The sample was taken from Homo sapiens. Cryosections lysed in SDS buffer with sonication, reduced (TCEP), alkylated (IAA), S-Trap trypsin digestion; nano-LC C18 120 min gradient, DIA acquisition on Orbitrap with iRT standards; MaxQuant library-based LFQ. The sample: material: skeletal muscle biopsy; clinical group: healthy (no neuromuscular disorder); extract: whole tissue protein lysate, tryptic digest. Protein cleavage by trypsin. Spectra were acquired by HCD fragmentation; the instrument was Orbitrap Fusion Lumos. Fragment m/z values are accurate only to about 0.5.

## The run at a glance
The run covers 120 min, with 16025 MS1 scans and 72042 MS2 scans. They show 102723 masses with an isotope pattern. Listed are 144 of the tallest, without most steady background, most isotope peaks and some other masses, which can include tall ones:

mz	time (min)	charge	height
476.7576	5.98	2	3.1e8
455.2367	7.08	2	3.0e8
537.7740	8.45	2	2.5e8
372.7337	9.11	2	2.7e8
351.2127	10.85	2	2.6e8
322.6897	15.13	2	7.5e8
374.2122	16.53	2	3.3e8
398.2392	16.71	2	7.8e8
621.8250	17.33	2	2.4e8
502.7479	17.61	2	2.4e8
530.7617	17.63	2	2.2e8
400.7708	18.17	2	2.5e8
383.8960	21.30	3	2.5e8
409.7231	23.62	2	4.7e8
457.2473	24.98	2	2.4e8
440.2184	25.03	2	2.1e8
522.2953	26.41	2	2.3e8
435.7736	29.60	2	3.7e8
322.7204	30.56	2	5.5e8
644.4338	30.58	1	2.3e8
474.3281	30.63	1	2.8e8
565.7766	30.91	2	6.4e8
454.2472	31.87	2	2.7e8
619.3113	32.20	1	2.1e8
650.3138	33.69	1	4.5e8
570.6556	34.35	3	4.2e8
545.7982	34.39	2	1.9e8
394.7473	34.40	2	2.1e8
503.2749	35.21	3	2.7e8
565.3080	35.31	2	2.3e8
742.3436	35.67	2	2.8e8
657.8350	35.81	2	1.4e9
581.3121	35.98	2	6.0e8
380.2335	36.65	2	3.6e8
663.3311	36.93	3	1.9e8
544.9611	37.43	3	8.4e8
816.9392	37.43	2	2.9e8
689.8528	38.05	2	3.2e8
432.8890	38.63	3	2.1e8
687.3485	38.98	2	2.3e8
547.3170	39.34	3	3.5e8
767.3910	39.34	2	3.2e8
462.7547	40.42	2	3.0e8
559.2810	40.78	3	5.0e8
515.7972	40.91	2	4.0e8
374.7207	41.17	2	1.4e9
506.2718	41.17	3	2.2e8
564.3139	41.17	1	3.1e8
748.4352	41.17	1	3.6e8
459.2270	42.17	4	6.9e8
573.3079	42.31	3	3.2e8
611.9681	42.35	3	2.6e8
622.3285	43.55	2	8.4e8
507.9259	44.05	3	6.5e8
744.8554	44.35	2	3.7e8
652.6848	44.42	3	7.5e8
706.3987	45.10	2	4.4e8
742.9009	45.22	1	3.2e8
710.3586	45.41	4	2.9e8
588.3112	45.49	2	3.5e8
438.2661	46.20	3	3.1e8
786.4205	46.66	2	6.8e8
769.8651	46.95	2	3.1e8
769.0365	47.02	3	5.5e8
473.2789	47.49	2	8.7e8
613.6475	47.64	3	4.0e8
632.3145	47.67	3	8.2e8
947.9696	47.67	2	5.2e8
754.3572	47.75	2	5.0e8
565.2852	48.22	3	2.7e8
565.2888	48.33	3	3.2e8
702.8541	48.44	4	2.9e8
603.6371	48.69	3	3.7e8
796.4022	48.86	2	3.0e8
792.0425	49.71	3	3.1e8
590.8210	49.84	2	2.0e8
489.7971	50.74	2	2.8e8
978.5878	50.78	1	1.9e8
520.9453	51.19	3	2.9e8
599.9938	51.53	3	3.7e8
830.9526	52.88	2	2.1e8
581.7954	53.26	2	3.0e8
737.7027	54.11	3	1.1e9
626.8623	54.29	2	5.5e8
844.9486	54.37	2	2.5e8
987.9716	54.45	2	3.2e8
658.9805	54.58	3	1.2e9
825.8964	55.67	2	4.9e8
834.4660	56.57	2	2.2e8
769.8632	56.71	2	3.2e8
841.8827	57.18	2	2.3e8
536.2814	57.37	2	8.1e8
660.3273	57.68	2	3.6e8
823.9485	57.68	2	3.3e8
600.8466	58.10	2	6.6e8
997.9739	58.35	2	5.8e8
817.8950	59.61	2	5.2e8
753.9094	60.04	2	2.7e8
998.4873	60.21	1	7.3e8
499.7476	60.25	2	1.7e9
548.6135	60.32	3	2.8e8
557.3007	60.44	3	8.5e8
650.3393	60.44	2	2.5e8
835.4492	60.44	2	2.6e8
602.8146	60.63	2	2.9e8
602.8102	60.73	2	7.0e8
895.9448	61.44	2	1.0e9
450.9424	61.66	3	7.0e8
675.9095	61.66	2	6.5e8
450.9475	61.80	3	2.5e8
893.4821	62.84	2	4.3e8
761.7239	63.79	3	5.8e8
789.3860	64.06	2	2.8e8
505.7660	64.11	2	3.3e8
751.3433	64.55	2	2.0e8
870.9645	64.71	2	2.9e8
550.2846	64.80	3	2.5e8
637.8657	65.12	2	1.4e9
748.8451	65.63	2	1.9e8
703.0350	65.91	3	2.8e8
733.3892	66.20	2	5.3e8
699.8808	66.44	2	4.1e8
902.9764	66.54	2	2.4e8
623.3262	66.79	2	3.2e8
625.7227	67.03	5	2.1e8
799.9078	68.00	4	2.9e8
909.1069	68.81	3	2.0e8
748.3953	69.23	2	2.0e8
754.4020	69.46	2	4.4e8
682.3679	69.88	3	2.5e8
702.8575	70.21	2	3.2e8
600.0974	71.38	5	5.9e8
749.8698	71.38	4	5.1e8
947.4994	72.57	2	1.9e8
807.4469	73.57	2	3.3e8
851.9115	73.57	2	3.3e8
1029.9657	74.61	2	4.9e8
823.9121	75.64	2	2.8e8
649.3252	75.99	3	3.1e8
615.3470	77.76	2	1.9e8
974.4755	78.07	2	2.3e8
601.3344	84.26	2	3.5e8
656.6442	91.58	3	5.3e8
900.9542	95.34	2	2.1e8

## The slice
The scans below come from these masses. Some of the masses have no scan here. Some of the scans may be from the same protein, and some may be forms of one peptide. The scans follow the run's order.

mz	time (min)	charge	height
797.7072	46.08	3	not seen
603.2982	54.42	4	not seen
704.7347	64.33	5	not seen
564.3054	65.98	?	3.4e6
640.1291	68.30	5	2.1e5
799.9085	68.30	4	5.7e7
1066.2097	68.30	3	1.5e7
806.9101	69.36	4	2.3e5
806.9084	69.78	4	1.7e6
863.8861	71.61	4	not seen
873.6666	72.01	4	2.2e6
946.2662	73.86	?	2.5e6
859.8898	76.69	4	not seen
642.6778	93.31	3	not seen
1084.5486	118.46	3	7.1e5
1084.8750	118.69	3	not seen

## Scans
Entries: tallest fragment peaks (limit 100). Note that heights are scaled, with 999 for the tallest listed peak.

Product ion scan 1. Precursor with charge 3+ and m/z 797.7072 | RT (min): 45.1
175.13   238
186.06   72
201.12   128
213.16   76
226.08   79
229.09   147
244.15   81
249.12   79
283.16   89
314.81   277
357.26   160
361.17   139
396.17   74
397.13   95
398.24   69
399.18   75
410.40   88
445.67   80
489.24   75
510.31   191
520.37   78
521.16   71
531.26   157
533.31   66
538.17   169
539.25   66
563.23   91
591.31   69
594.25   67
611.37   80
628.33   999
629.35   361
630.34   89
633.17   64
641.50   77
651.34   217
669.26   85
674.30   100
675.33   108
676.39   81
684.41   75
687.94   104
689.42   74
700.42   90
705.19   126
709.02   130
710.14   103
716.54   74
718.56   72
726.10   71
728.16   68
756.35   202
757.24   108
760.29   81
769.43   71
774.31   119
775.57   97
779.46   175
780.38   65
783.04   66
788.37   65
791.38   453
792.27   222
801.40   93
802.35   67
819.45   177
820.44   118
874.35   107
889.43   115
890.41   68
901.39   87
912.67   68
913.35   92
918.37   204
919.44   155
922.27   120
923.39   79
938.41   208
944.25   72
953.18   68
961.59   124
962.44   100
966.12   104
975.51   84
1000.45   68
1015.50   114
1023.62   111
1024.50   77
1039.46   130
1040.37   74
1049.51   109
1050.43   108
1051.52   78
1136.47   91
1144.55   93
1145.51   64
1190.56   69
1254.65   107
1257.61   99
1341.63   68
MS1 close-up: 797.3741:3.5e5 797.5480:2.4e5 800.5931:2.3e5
Putative peptide: KDLYANNVM[Oxidation]SGGTTMYPGIADR at M+1
Reliability: 80%
Alternatives: KDLYANN[Deamidated]VMSGGTTM[Oxidation]YPGIADR, 10%
From: Actin, alpha skeletal muscle (ACTA1, P68133)
Ion assignments for the first candidate:
175.13,y1
226.08,b2-H2O
244.15,b2
314.81,y6^2
357.26,b3
361.17,y3
396.17,y7^2
410.40,b7^2
520.37,b4
531.26,y5
533.31,b9^2
628.33,y6
629.35,y6 13C
675.33,b13-H2O^2
684.41,b13^2
705.19,b6
774.31,y7-NH3
791.38,y7
792.27,y7 13C
801.40,b7-H2O
819.45,b7
820.44,b7 13C
901.39,b8-NH3
918.37,b8
1015.50,b19^2
1023.62,y9
1024.50,y9 13C

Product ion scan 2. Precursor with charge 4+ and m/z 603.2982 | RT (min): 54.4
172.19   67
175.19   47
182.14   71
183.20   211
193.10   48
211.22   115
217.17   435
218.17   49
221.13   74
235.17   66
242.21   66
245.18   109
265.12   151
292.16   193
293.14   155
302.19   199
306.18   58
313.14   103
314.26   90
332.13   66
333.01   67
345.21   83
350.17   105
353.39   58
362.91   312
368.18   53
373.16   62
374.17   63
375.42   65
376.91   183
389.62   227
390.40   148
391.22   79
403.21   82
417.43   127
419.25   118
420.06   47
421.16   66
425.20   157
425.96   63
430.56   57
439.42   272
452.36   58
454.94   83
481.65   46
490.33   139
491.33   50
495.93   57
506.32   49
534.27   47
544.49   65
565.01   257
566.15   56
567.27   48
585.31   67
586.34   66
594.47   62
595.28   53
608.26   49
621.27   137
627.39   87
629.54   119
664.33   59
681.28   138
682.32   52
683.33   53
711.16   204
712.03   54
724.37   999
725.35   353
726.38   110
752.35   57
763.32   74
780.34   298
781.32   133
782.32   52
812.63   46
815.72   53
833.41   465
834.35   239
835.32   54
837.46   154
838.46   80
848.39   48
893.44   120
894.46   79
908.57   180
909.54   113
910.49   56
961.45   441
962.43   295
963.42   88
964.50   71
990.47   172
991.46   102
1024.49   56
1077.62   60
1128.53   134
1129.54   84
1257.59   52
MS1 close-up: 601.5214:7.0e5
Putative peptide: GDGVTHNVPIYEGYALPHAIMR
Reliability: 90%
From: Actin, alpha skeletal muscle (ACTA1, P68133) (or a close relative)
Ion assignments:
175.19,y1
306.18,y2
362.91,y6^2
419.25,y3
420.06,y3 13C
439.42,b9^2
454.94,y8^2
490.33,y4
491.33,y4 13C
565.01,y10^2
627.39,y5
629.54,y11^2
681.28,b7
682.32,b7 13C
711.16,y12^2
724.37,y6
725.35,y6 13C
763.32,b8-NH3
780.34,b8
781.32,b8 13C
837.46,y7
838.46,y7 13C
908.57,y8
909.54,y8 13C
961.45,b18^2
990.47,b10
991.46,b10 13C
1128.53,y10
1129.54,y10 13C
1257.59,y11

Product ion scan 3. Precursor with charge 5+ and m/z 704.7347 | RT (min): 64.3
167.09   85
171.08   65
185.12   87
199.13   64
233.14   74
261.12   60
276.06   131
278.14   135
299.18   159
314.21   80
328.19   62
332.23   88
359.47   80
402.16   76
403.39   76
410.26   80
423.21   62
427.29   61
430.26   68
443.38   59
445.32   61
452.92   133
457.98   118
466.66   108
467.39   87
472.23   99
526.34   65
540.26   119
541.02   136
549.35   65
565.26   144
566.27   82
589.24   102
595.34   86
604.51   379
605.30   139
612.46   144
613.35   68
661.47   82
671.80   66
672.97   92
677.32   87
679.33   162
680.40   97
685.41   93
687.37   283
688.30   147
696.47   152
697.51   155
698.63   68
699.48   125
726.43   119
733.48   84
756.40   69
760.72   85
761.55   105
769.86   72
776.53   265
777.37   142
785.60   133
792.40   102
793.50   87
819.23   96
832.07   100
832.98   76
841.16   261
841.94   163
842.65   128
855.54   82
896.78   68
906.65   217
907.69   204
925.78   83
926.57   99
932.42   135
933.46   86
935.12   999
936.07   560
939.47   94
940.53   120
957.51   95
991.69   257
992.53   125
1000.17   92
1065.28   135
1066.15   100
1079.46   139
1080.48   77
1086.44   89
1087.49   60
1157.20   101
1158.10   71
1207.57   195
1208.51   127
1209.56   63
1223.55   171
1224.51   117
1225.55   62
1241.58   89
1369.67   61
Putative peptide: [Formyl]-FRC[Carbamidomethyl]PETLFQPSFIGMESAGIHETTYNSIMK
Reliability: 70%
Alternatives: something unlisted, 30%
From: Actin, alpha skeletal muscle (ACTA1, P68133) (or a close relative), if the peptide is right
Ion assignments:
261.12,y2-NH3
278.14,y2
314.21,b2-H2O
332.23,b2
410.26,b6^2
466.66,b7^2
540.26,b8^2
589.24,b4
604.51,b9^2
612.46,y10^2
696.47,b11^2
697.51,y12^2
769.86,b12^2
776.53,y14^2
819.23,b6
841.16,y15^2
906.65,y16^2
932.42,b7
933.46,b7 13C
935.12,y17^2 or y25^3
939.47,y8-H2O
957.51,y8
991.69,y18^2
1065.28,y19^2
1079.46,b8
1080.48,b8 13C
1086.44,y9
1087.49,y9 13C
1157.20,y21^2
1207.57,b9
1208.51,b9 13C
1223.55,y10
1224.51,y10 13C

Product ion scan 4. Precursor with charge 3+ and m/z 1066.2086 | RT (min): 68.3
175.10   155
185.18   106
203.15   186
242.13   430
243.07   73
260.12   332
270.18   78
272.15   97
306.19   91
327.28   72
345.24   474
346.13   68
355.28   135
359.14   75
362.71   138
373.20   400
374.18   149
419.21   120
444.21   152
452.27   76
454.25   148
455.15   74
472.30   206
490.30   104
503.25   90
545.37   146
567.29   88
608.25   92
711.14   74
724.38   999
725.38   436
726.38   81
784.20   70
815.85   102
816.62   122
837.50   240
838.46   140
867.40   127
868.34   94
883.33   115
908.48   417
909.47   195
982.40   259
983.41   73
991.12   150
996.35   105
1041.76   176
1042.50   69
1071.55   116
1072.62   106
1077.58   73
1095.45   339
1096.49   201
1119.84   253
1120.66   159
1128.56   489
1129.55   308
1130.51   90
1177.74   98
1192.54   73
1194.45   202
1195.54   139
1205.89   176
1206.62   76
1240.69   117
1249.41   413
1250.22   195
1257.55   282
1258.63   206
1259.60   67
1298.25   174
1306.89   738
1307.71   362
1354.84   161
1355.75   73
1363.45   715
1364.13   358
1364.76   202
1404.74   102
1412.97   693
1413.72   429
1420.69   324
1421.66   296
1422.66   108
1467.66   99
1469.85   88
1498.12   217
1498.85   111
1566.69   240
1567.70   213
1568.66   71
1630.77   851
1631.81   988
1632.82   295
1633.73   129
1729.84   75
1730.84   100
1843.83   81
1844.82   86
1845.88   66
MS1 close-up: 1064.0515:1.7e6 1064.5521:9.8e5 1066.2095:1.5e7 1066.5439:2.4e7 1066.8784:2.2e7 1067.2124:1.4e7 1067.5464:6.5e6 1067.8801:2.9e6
Relative to scan 2, this peptide measures about 786.44 Da heavier. Shared peaks include that scan's y4, y6, y6^2, y7, y8, y10, y11 and y12^2. Shifted by that mass: that scan's b7 to 1467.66 (b15 here), b8 to 1566.69 (b16 here).
Putative peptide: TTGIVLDSGDGVTHNVPIYEGYALPHAIMR
Reliability: 99%
From: Actin, alpha skeletal muscle (ACTA1, P68133) (or a close relative)
Ion assignments:
175.10,y1
203.15,b2
242.13,b3-H2O
260.12,b3
306.19,y2
345.24,a4
362.71,y6^2
373.20,b4
419.21,y3
444.21,a5
454.25,b5-H2O
472.30,b5
490.30,y4
567.29,b6-H2O
711.14,y12^2
724.38,y6
725.38,y6 13C
784.20,b16^2
815.85,y14^2
837.50,y7
838.46,y7 13C
908.48,y8
909.47,y8 13C
991.12,y17^2
1041.76,y18^2
1071.55,y9
1119.84,y20^2
1128.56,y10
1129.55,y10 13C
1205.89,y22^2
1249.41,y23^2
1257.55,y11
1258.63,y11 13C
1306.89,y24^2
1363.45,y25^2
1412.97,y26^2
1420.69,y12
1421.66,y12 13C
1467.66,b15
1498.12,y28^2
1566.69,b16
1567.70,b16 13C
1630.77,y14
1631.81,y14 13C
1729.84,y15
1843.83,y16
1844.82,y16 13C

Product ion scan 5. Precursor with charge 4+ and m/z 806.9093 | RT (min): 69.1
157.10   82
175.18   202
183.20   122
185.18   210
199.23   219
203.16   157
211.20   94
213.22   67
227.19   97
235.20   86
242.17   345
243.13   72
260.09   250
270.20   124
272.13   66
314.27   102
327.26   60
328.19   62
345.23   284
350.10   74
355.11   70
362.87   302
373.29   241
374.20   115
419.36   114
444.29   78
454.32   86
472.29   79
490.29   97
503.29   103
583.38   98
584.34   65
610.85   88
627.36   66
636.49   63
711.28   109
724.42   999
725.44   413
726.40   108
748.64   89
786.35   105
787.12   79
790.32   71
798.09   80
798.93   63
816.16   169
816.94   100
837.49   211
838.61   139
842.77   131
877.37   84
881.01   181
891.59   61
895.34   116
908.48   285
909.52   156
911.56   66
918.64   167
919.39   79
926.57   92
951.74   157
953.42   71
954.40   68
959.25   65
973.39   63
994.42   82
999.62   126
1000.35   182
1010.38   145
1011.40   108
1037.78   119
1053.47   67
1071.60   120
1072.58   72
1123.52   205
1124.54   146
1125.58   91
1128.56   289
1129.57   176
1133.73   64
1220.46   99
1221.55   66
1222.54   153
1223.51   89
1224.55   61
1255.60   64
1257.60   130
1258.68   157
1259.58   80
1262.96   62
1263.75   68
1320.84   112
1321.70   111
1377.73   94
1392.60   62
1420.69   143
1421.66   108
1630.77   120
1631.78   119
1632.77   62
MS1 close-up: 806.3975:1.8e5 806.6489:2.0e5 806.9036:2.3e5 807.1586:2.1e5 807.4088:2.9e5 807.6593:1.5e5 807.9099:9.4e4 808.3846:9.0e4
Relative to scan 4, the neutral mass is about 28.00 Da heavier. Recurring here: that scan's y7, y8, y9, y10, y11, y12, y14 and y14^2. Moved by the same mass, divided by the ion's charge: that scan's b16^2 to 798.09, y20^2 to 1133.73, y24^2 to 1320.84.
Putative peptide: TTGIVLDSGDGVT[Formyl]HNVPIYEGYALPHAIMR
Reliability: 60%
Alternatives: TTGIVLDS[Formyl]GDGVTHNVPIYEGYALPHAIMR, 25%; something unlisted, 15%
Same sequence; the site is what is uncertain.
From: Actin, alpha skeletal muscle (ACTA1, P68133) (or a close relative), if the peptide is right
Ion assignments for the first candidate:
157.10,y1-H2O
175.18,y1
185.18,b2-H2O
203.16,b2
242.17,b3-H2O
260.09,b3
314.27,y5^2
345.23,a4
362.87,y6^2
373.29,b4
419.36,y3 or y7^2
444.29,a5
454.32,b5-H2O
490.29,y4
627.36,y5
724.42,y6
725.44,y6 13C
748.64,b15^2
798.09,b16^2
816.16,y14^2
837.49,y7
838.61,y7 13C
842.77,y23^3
881.01,y24^3
891.59,y8-NH3
908.48,y8
909.52,y8 13C
918.64,y25^3
951.74,y26^3
1071.60,y9
1072.58,y9 13C
1128.56,y10
1129.57,y10 13C
1133.73,y20^2
1257.60,y11
1320.84,y24^2
1420.69,y12
1421.66,y12 13C
1630.77,y14
1631.78,y14 13C

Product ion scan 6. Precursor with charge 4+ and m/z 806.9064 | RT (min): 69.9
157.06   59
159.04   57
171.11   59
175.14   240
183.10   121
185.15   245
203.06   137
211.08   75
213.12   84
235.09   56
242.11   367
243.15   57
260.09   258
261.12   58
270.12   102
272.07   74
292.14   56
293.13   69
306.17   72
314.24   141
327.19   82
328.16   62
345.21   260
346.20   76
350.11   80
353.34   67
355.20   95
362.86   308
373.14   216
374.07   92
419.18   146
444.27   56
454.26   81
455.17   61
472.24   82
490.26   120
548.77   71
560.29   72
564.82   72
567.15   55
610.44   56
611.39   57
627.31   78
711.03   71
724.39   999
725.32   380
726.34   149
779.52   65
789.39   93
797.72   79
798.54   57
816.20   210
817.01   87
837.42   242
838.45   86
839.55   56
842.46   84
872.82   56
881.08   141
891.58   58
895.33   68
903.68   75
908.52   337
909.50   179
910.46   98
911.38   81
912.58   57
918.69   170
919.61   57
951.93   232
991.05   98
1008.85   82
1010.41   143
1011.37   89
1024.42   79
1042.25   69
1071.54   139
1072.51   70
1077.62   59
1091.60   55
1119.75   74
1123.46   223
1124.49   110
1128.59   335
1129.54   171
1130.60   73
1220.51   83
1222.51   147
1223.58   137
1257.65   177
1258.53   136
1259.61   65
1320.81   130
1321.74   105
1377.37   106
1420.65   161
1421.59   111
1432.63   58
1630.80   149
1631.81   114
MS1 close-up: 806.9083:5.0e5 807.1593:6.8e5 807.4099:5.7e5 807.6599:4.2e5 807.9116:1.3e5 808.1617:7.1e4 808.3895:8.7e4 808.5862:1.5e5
Relative to scan 4, the neutral mass is about 27.99 Da heavier. Recurring here: that scan's y9, y10, y11, y12, y12^2, y14, y17^2 and y20^2. Moved by the same mass, divided by the ion's charge: scan 4's y24^2 to 1320.81, y25^2 to 1377.37.
Putative peptide: TTGIVLDS[Formyl]GDGVTHNVPIYEGYALPHAIMR
Reliability: 70%
Alternatives: TTGIVLDSGDGVT[Formyl]HNVPIYEGYALPHAIMR, 15%; something unlisted, 15%
Same sequence; the site is what is uncertain.
From: Actin, alpha skeletal muscle (ACTA1, P68133) (or a close relative)
Ion assignments for the first candidate:
157.06,y1-H2O
175.14,y1
185.15,b2-H2O
203.06,b2
242.11,b3-H2O
260.09,b3
306.17,y2
314.24,y5^2
345.21,a4
355.20,b4-H2O
362.86,y6^2
373.14,b4
419.18,y3
444.27,a5
454.26,b5-H2O
472.24,b5
490.26,y4
564.82,y10^2
627.31,y5
711.03,y12^2
724.39,y6
725.32,y6 13C
837.42,y7
838.45,y7 13C
842.46,y23^3
881.08,y24^3
908.52,y8
909.50,y8 13C
918.69,y25^3
991.05,y17^2
1071.54,y9
1072.51,y9 13C
1077.62,b21^2
1119.75,y20^2
1128.59,y10
1129.54,y10 13C
1257.65,y11
1258.53,y11 13C
1320.81,y24^2
1377.37,y25^2
1420.65,y12
1421.59,y12 13C
1630.80,y14
1631.81,y14 13C

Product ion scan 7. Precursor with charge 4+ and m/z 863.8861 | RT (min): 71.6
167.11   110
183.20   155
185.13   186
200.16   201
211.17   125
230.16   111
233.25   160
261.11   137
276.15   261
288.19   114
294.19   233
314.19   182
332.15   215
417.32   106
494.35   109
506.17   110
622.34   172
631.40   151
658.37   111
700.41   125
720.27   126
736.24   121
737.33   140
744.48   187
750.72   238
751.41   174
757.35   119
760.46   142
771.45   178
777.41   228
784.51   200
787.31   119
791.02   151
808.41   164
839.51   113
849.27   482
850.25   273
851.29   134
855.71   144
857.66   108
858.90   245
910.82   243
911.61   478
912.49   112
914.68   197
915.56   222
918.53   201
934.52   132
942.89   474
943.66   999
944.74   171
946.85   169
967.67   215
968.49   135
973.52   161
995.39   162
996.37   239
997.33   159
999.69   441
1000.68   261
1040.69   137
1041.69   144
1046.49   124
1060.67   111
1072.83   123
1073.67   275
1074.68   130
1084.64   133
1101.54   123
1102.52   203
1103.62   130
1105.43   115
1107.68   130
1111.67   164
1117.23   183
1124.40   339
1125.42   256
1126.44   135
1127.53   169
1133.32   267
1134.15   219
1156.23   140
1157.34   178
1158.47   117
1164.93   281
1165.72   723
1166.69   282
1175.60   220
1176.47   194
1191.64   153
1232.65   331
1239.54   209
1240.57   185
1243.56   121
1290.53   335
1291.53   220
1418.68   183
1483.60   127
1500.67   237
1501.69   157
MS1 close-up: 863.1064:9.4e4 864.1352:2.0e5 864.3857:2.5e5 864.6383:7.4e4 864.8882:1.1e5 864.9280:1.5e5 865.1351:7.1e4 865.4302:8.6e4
Putative peptide: C[Glutathione]PETLFQPSFIGMESAGIHETTYNSIM[Oxidation]K
Reliability: 85%
Alternatives: something unlisted, 15%
From: Actin, alpha skeletal muscle (ACTA1, P68133) (or a close relative)
Ion assignments:
276.15,y2-H2O
294.19,y2
494.35,y4
506.17,b2
736.24,b4
771.45,y6
784.51,y14^2
849.27,b5 or y15^2
914.68,y16^2
942.89,y17^2
943.66,b14^2
973.52,y8
996.37,b6
997.33,b6 13C
999.69,y18^2
1102.52,y9
1103.62,y9 13C
1107.68,b18^2 or y20-H2O^2
1124.40,b7
1125.42,b7 13C
1164.93,y21^2
1239.54,y10
1290.53,b9-H2O
1291.53,b9-H2O 13C

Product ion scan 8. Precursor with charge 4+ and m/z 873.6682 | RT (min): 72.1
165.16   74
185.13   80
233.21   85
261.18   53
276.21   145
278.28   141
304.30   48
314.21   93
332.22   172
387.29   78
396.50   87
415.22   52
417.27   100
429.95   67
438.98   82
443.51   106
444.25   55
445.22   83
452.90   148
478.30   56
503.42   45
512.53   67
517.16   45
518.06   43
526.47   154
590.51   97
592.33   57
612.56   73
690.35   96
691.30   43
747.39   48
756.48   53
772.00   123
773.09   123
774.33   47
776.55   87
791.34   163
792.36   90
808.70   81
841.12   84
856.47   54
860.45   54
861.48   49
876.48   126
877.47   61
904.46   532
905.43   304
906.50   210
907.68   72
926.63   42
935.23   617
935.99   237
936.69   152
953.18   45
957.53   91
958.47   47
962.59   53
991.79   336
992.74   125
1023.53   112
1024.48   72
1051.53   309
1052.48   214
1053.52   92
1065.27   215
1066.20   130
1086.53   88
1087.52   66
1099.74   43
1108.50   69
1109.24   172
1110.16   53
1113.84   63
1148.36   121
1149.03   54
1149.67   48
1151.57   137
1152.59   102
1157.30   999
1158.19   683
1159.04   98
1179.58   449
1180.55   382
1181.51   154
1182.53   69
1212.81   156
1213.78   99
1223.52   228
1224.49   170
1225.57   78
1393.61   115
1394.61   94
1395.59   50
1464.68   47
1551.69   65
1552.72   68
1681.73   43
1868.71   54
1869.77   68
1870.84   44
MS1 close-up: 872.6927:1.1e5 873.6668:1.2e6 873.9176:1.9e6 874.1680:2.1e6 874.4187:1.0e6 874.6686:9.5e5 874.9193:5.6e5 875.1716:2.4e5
Putative peptide: FRC[Carbamidomethyl]PETLFQPSFIGMESAGIHETTYNSIMK
Reliability: 99%
From: Actin, alpha skeletal muscle (ACTA1, P68133) (or a close relative)
Ion assignments:
261.18,y2-NH3
276.21,a2
278.28,y2
304.30,b2
396.50,b6^2
452.90,b7^2
478.30,y4
526.47,b8^2
590.51,b9^2
592.33,y5
690.35,b5
691.30,b5 13C
772.00,y21^3
776.55,y14^2
791.34,b6
792.36,b6 13C
841.12,y15^2 or b14^2
856.47,y7
876.48,a7
904.46,b7
905.43,b7 13C
935.23,y17^2
957.53,y8
958.47,y8 13C
991.79,y18^2
1023.53,a8
1051.53,b8
1052.48,b8 13C
1065.27,y19^2
1086.53,y9
1087.52,y9 13C
1108.50,y20^2
1151.57,a9
1157.30,y21^2
1179.58,b9
1180.55,b9 13C
1223.52,y10
1224.49,y10 13C
1393.61,y12
1394.61,y12 13C
1464.68,y13

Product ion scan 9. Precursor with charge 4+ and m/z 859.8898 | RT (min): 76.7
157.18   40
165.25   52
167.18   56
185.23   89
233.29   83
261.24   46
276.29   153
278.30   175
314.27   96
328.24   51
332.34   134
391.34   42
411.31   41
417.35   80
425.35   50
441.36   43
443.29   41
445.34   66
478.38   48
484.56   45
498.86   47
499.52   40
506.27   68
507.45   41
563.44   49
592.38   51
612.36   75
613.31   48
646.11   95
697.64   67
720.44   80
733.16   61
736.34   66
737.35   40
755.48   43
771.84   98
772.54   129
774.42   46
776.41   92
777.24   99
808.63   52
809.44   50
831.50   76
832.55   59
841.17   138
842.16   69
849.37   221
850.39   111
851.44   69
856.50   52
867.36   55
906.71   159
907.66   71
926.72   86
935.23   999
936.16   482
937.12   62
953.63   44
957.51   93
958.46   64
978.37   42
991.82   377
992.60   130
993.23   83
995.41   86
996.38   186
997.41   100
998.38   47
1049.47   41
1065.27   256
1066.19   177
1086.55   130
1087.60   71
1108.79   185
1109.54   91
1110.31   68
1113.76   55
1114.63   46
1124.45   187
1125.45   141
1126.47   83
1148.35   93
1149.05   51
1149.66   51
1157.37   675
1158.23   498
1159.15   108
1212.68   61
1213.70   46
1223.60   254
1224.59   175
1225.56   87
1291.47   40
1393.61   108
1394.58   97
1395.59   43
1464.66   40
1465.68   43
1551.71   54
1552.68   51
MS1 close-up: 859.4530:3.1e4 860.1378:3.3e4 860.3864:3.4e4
Relative to scan 7, this peptide measures about 15.99 Da lighter. The peaks in common include scan 7's b2, b4, b6 and b7. Shifted by that mass: scan 7's y2 to 278.30, y4 to 478.38, y6 to 755.48, y8 to 957.51, y9 to 1086.55.
Putative peptide: C[Glutathione]PETLFQPSFIGMESAGIHETTYNSIMK
Reliability: 85%
Alternatives: something unlisted, 15%
From: Actin, alpha skeletal muscle (ACTA1, P68133) (or a close relative)
Ion assignments:
261.24,y2-NH3
278.30,y2
391.34,y3
478.38,y4
506.27,b2
592.38,y5
612.36,y10^2
736.34,b4
755.48,y6
771.84,y21^3
776.41,y14^2
841.17,y15^2
849.37,b5
850.39,b5 13C
856.50,y7
906.71,y16^2
935.23,y17^2
957.51,y8
958.46,y8 13C
991.82,y18^2
996.38,b6
997.41,b6 13C
1065.27,y19^2
1086.55,y9
1087.60,y9 13C
1108.79,y20^2
1124.45,b7
1125.45,b7 13C
1157.37,y21^2
1223.60,y10
1224.59,y10 13C
1393.61,y12
1394.58,y12 13C
1464.66,y13
1465.68,y13 13C

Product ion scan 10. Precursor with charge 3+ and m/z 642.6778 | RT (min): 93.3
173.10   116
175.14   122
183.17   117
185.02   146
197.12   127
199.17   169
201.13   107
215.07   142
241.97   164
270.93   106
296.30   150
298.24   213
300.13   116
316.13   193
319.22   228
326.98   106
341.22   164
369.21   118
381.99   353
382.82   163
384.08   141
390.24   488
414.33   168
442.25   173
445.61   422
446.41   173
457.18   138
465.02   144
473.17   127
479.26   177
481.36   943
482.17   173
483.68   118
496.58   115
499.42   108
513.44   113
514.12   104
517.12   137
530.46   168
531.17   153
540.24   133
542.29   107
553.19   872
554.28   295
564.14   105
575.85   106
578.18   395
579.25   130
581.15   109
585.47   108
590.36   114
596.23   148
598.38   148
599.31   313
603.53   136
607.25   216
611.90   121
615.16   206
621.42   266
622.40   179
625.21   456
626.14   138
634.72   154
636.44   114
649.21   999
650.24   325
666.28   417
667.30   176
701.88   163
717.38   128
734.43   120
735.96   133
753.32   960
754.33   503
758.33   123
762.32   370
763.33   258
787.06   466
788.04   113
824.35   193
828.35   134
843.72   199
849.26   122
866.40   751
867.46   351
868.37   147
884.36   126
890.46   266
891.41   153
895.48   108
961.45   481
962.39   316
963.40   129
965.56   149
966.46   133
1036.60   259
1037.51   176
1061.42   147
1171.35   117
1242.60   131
Putative peptide: P[Oxidation]AMYVAIQAVLSLYASGR
Reliability: 75%
Alternatives: PAM[Oxidation]YVAIQAVLSLYASGR, 25%
Same sequence; the site is what is uncertain.
From: Actin, alpha skeletal muscle (ACTA1, P68133) (or a close relative)
Ion assignments for the first candidate:
175.14,y1
185.02,b2
215.07,y2-NH3
316.13,b3
319.22,y3
390.24,y4
481.36,b9^2
483.68,y9^2
553.19,y5
554.28,y5 13C
578.18,b5
579.25,b5 13C
649.21,b6
650.24,b6 13C
666.28,y6
667.30,y6 13C
753.32,y7
754.33,y7 13C
762.32,b7
866.40,y8
867.46,y8 13C
890.46,b8
891.41,b8 13C
961.45,b9
962.39,b9 13C
965.56,y9
1036.60,y10
1037.51,y10 13C
1242.60,b12-H2O

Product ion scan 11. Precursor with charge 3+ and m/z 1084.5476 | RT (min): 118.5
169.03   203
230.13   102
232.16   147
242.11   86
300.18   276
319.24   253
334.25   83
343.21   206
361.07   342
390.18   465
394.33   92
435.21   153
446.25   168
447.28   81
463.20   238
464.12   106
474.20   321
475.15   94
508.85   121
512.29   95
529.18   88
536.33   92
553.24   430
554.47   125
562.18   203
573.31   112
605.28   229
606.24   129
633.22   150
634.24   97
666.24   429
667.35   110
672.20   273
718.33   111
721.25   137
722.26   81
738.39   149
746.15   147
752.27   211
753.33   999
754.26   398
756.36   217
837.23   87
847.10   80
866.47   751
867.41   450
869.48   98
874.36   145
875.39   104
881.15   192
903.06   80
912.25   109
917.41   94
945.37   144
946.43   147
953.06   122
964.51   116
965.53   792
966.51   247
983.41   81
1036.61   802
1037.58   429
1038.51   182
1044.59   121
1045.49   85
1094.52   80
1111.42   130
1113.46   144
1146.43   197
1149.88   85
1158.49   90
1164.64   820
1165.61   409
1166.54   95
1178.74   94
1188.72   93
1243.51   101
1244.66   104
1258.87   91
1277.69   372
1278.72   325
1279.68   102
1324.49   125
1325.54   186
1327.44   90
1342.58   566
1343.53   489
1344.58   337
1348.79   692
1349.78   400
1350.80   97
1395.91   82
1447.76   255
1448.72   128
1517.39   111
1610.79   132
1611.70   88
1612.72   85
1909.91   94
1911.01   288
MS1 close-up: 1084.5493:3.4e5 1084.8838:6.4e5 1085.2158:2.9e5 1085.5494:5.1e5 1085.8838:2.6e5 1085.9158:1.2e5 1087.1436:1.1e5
Putative peptide: MTQIMFETFNVPAMYVAIQAVLSLYASGR
Reliability: 99%
From: Actin, alpha skeletal muscle (ACTA1, P68133) (or a close relative)
Ion assignments:
232.16,y2
319.24,y3
343.21,b3-H2O
361.07,b3
390.18,y4
446.25,a4
474.20,b4
475.15,b4 13C
553.24,y5
605.28,b5
666.24,y6
667.35,y6 13C
752.27,b6
753.33,y7
754.26,y7 13C
866.47,y8
867.41,y8 13C
903.06,b15^2
965.53,y9
966.51,y9 13C
1036.61,y10
1037.58,y10 13C
1044.59,b18^2
1111.42,b9-H2O
1164.64,y11
1165.61,y11 13C
1243.51,b10
1277.69,y12
1278.72,y12 13C
1324.49,y24^2 or b11-H2O
1325.54,b11-NH3
1342.58,b11
1343.53,b11 13C
1348.79,y13
1349.78,y13 13C
1447.76,y14
1448.72,y14 13C
1610.79,y15
1611.70,y15 13C
1909.91,y18

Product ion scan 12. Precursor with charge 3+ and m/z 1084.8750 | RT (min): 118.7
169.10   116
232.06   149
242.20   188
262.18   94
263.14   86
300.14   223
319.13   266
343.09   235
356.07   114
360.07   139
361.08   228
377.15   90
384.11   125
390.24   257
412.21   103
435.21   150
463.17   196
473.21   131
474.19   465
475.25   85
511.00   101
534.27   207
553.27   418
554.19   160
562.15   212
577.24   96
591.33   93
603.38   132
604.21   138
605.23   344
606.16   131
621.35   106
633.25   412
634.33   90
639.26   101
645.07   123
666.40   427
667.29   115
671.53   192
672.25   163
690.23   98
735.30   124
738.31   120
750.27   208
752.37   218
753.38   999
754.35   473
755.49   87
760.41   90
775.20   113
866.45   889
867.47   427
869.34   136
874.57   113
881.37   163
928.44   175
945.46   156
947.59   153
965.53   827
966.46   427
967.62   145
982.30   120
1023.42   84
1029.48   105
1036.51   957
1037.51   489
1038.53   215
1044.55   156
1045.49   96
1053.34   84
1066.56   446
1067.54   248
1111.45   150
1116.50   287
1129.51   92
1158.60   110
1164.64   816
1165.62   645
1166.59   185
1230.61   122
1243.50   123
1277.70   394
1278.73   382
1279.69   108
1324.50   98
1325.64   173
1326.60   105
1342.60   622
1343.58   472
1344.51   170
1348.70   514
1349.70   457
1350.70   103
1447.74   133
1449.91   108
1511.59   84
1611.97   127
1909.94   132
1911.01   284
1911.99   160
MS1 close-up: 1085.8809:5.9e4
Putative peptide: MTQIMFETFNVPAMYVAIQ[Deamidated]AVLSLYASGR
Reliability: 35%
Alternatives: MTQIMFETFN[Deamidated]VPAMYVAIQAVLSLYASGR, 25%; MTQIMFETFNVPAMYVAIQAVLSLYASGR at M+1, 20%; something unlisted, 20%
From: Actin, alpha skeletal muscle (ACTA1, P68133) (or a close relative), if the peptide is right
Ion assignments for the first candidate:
232.06,y2
319.13,y3
343.09,b3-H2O
361.08,b3
377.15,y7^2 or b6^2
390.24,y4
474.19,b4
475.25,b4 13C
553.27,y5
554.19,y5 13C
577.24,a5
605.23,b5
606.16,b5 13C
666.40,y6
667.29,y6 13C
735.30,b6-NH3 or y7-H2O
752.37,b6
753.38,y7
754.35,y7 13C
866.45,y8
867.47,y8 13C
881.37,b7
965.53,y9
966.46,y9 13C
982.30,b8
1036.51,y10
1037.51,y10 13C
1044.55,b18^2
1111.45,b9-H2O
1129.51,b9
1165.62,y11
1166.59,y11 13C
1243.50,b10
1278.73,y12
1279.69,y12 13C
1324.50,b11-H2O or y24^2
1342.60,b11
1343.58,b11 13C
1349.70,y13
1611.97,y15
1911.01,y18
1911.99,y18 13C

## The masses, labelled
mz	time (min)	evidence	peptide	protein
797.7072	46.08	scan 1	KDLYANNVM[Oxidation]SGGTTMYPGIADR at M+1 (modification uncertain)	ACTA1
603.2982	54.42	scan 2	GDGVTHNVPIYEGYALPHAIMR	ACTA1 (or a close relative)
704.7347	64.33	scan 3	[Formyl]-FRC[Carbamidomethyl]PETLFQPSFIGMESAGIHETTYNSIMK (uncertain)	ACTA1 (or a close relative), if the peptide is right
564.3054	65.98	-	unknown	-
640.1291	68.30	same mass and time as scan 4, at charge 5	TTGIVLDSGDGVTHNVPIYEGYALPHAIMR	ACTA1 (or a close relative)
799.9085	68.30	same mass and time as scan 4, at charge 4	TTGIVLDSGDGVTHNVPIYEGYALPHAIMR	ACTA1 (or a close relative)
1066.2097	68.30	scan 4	TTGIVLDSGDGVTHNVPIYEGYALPHAIMR	ACTA1 (or a close relative)
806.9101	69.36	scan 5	TTGIVLDSGDGVT[Formyl]HNVPIYEGYALPHAIMR (uncertain)	ACTA1 (or a close relative), if the peptide is right
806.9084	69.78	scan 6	TTGIVLDS[Formyl]GDGVTHNVPIYEGYALPHAIMR (site uncertain)	ACTA1 (or a close relative)
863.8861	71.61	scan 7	C[Glutathione]PETLFQPSFIGMESAGIHETTYNSIM[Oxidation]K	ACTA1 (or a close relative)
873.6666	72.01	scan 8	FRC[Carbamidomethyl]PETLFQPSFIGMESAGIHETTYNSIMK	ACTA1 (or a close relative)
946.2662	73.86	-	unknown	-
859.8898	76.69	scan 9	C[Glutathione]PETLFQPSFIGMESAGIHETTYNSIMK	ACTA1 (or a close relative)
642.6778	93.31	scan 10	P[Oxidation]AMYVAIQAVLSLYASGR (site uncertain)	ACTA1 (or a close relative)
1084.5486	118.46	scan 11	MTQIMFETFNVPAMYVAIQAVLSLYASGR	ACTA1 (or a close relative)
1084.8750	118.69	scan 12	MTQIMFETFNVPAMYVAIQ[Deamidated]AVLSLYASGR (only a guess)	ACTA1 (or a close relative), if the peptide is right

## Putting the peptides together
- Scans 1, 2, 4, 6, 7, 8, 9, 10 and 11: 7 peptides of Actin, alpha skeletal muscle (ACTA1, P68133). These scans cover residues 121-179, 257-286 and 293-314 of its 377 residues. 6 of the peptides could also come from a close relative. Scans 3, 5 and 12 may belong here too.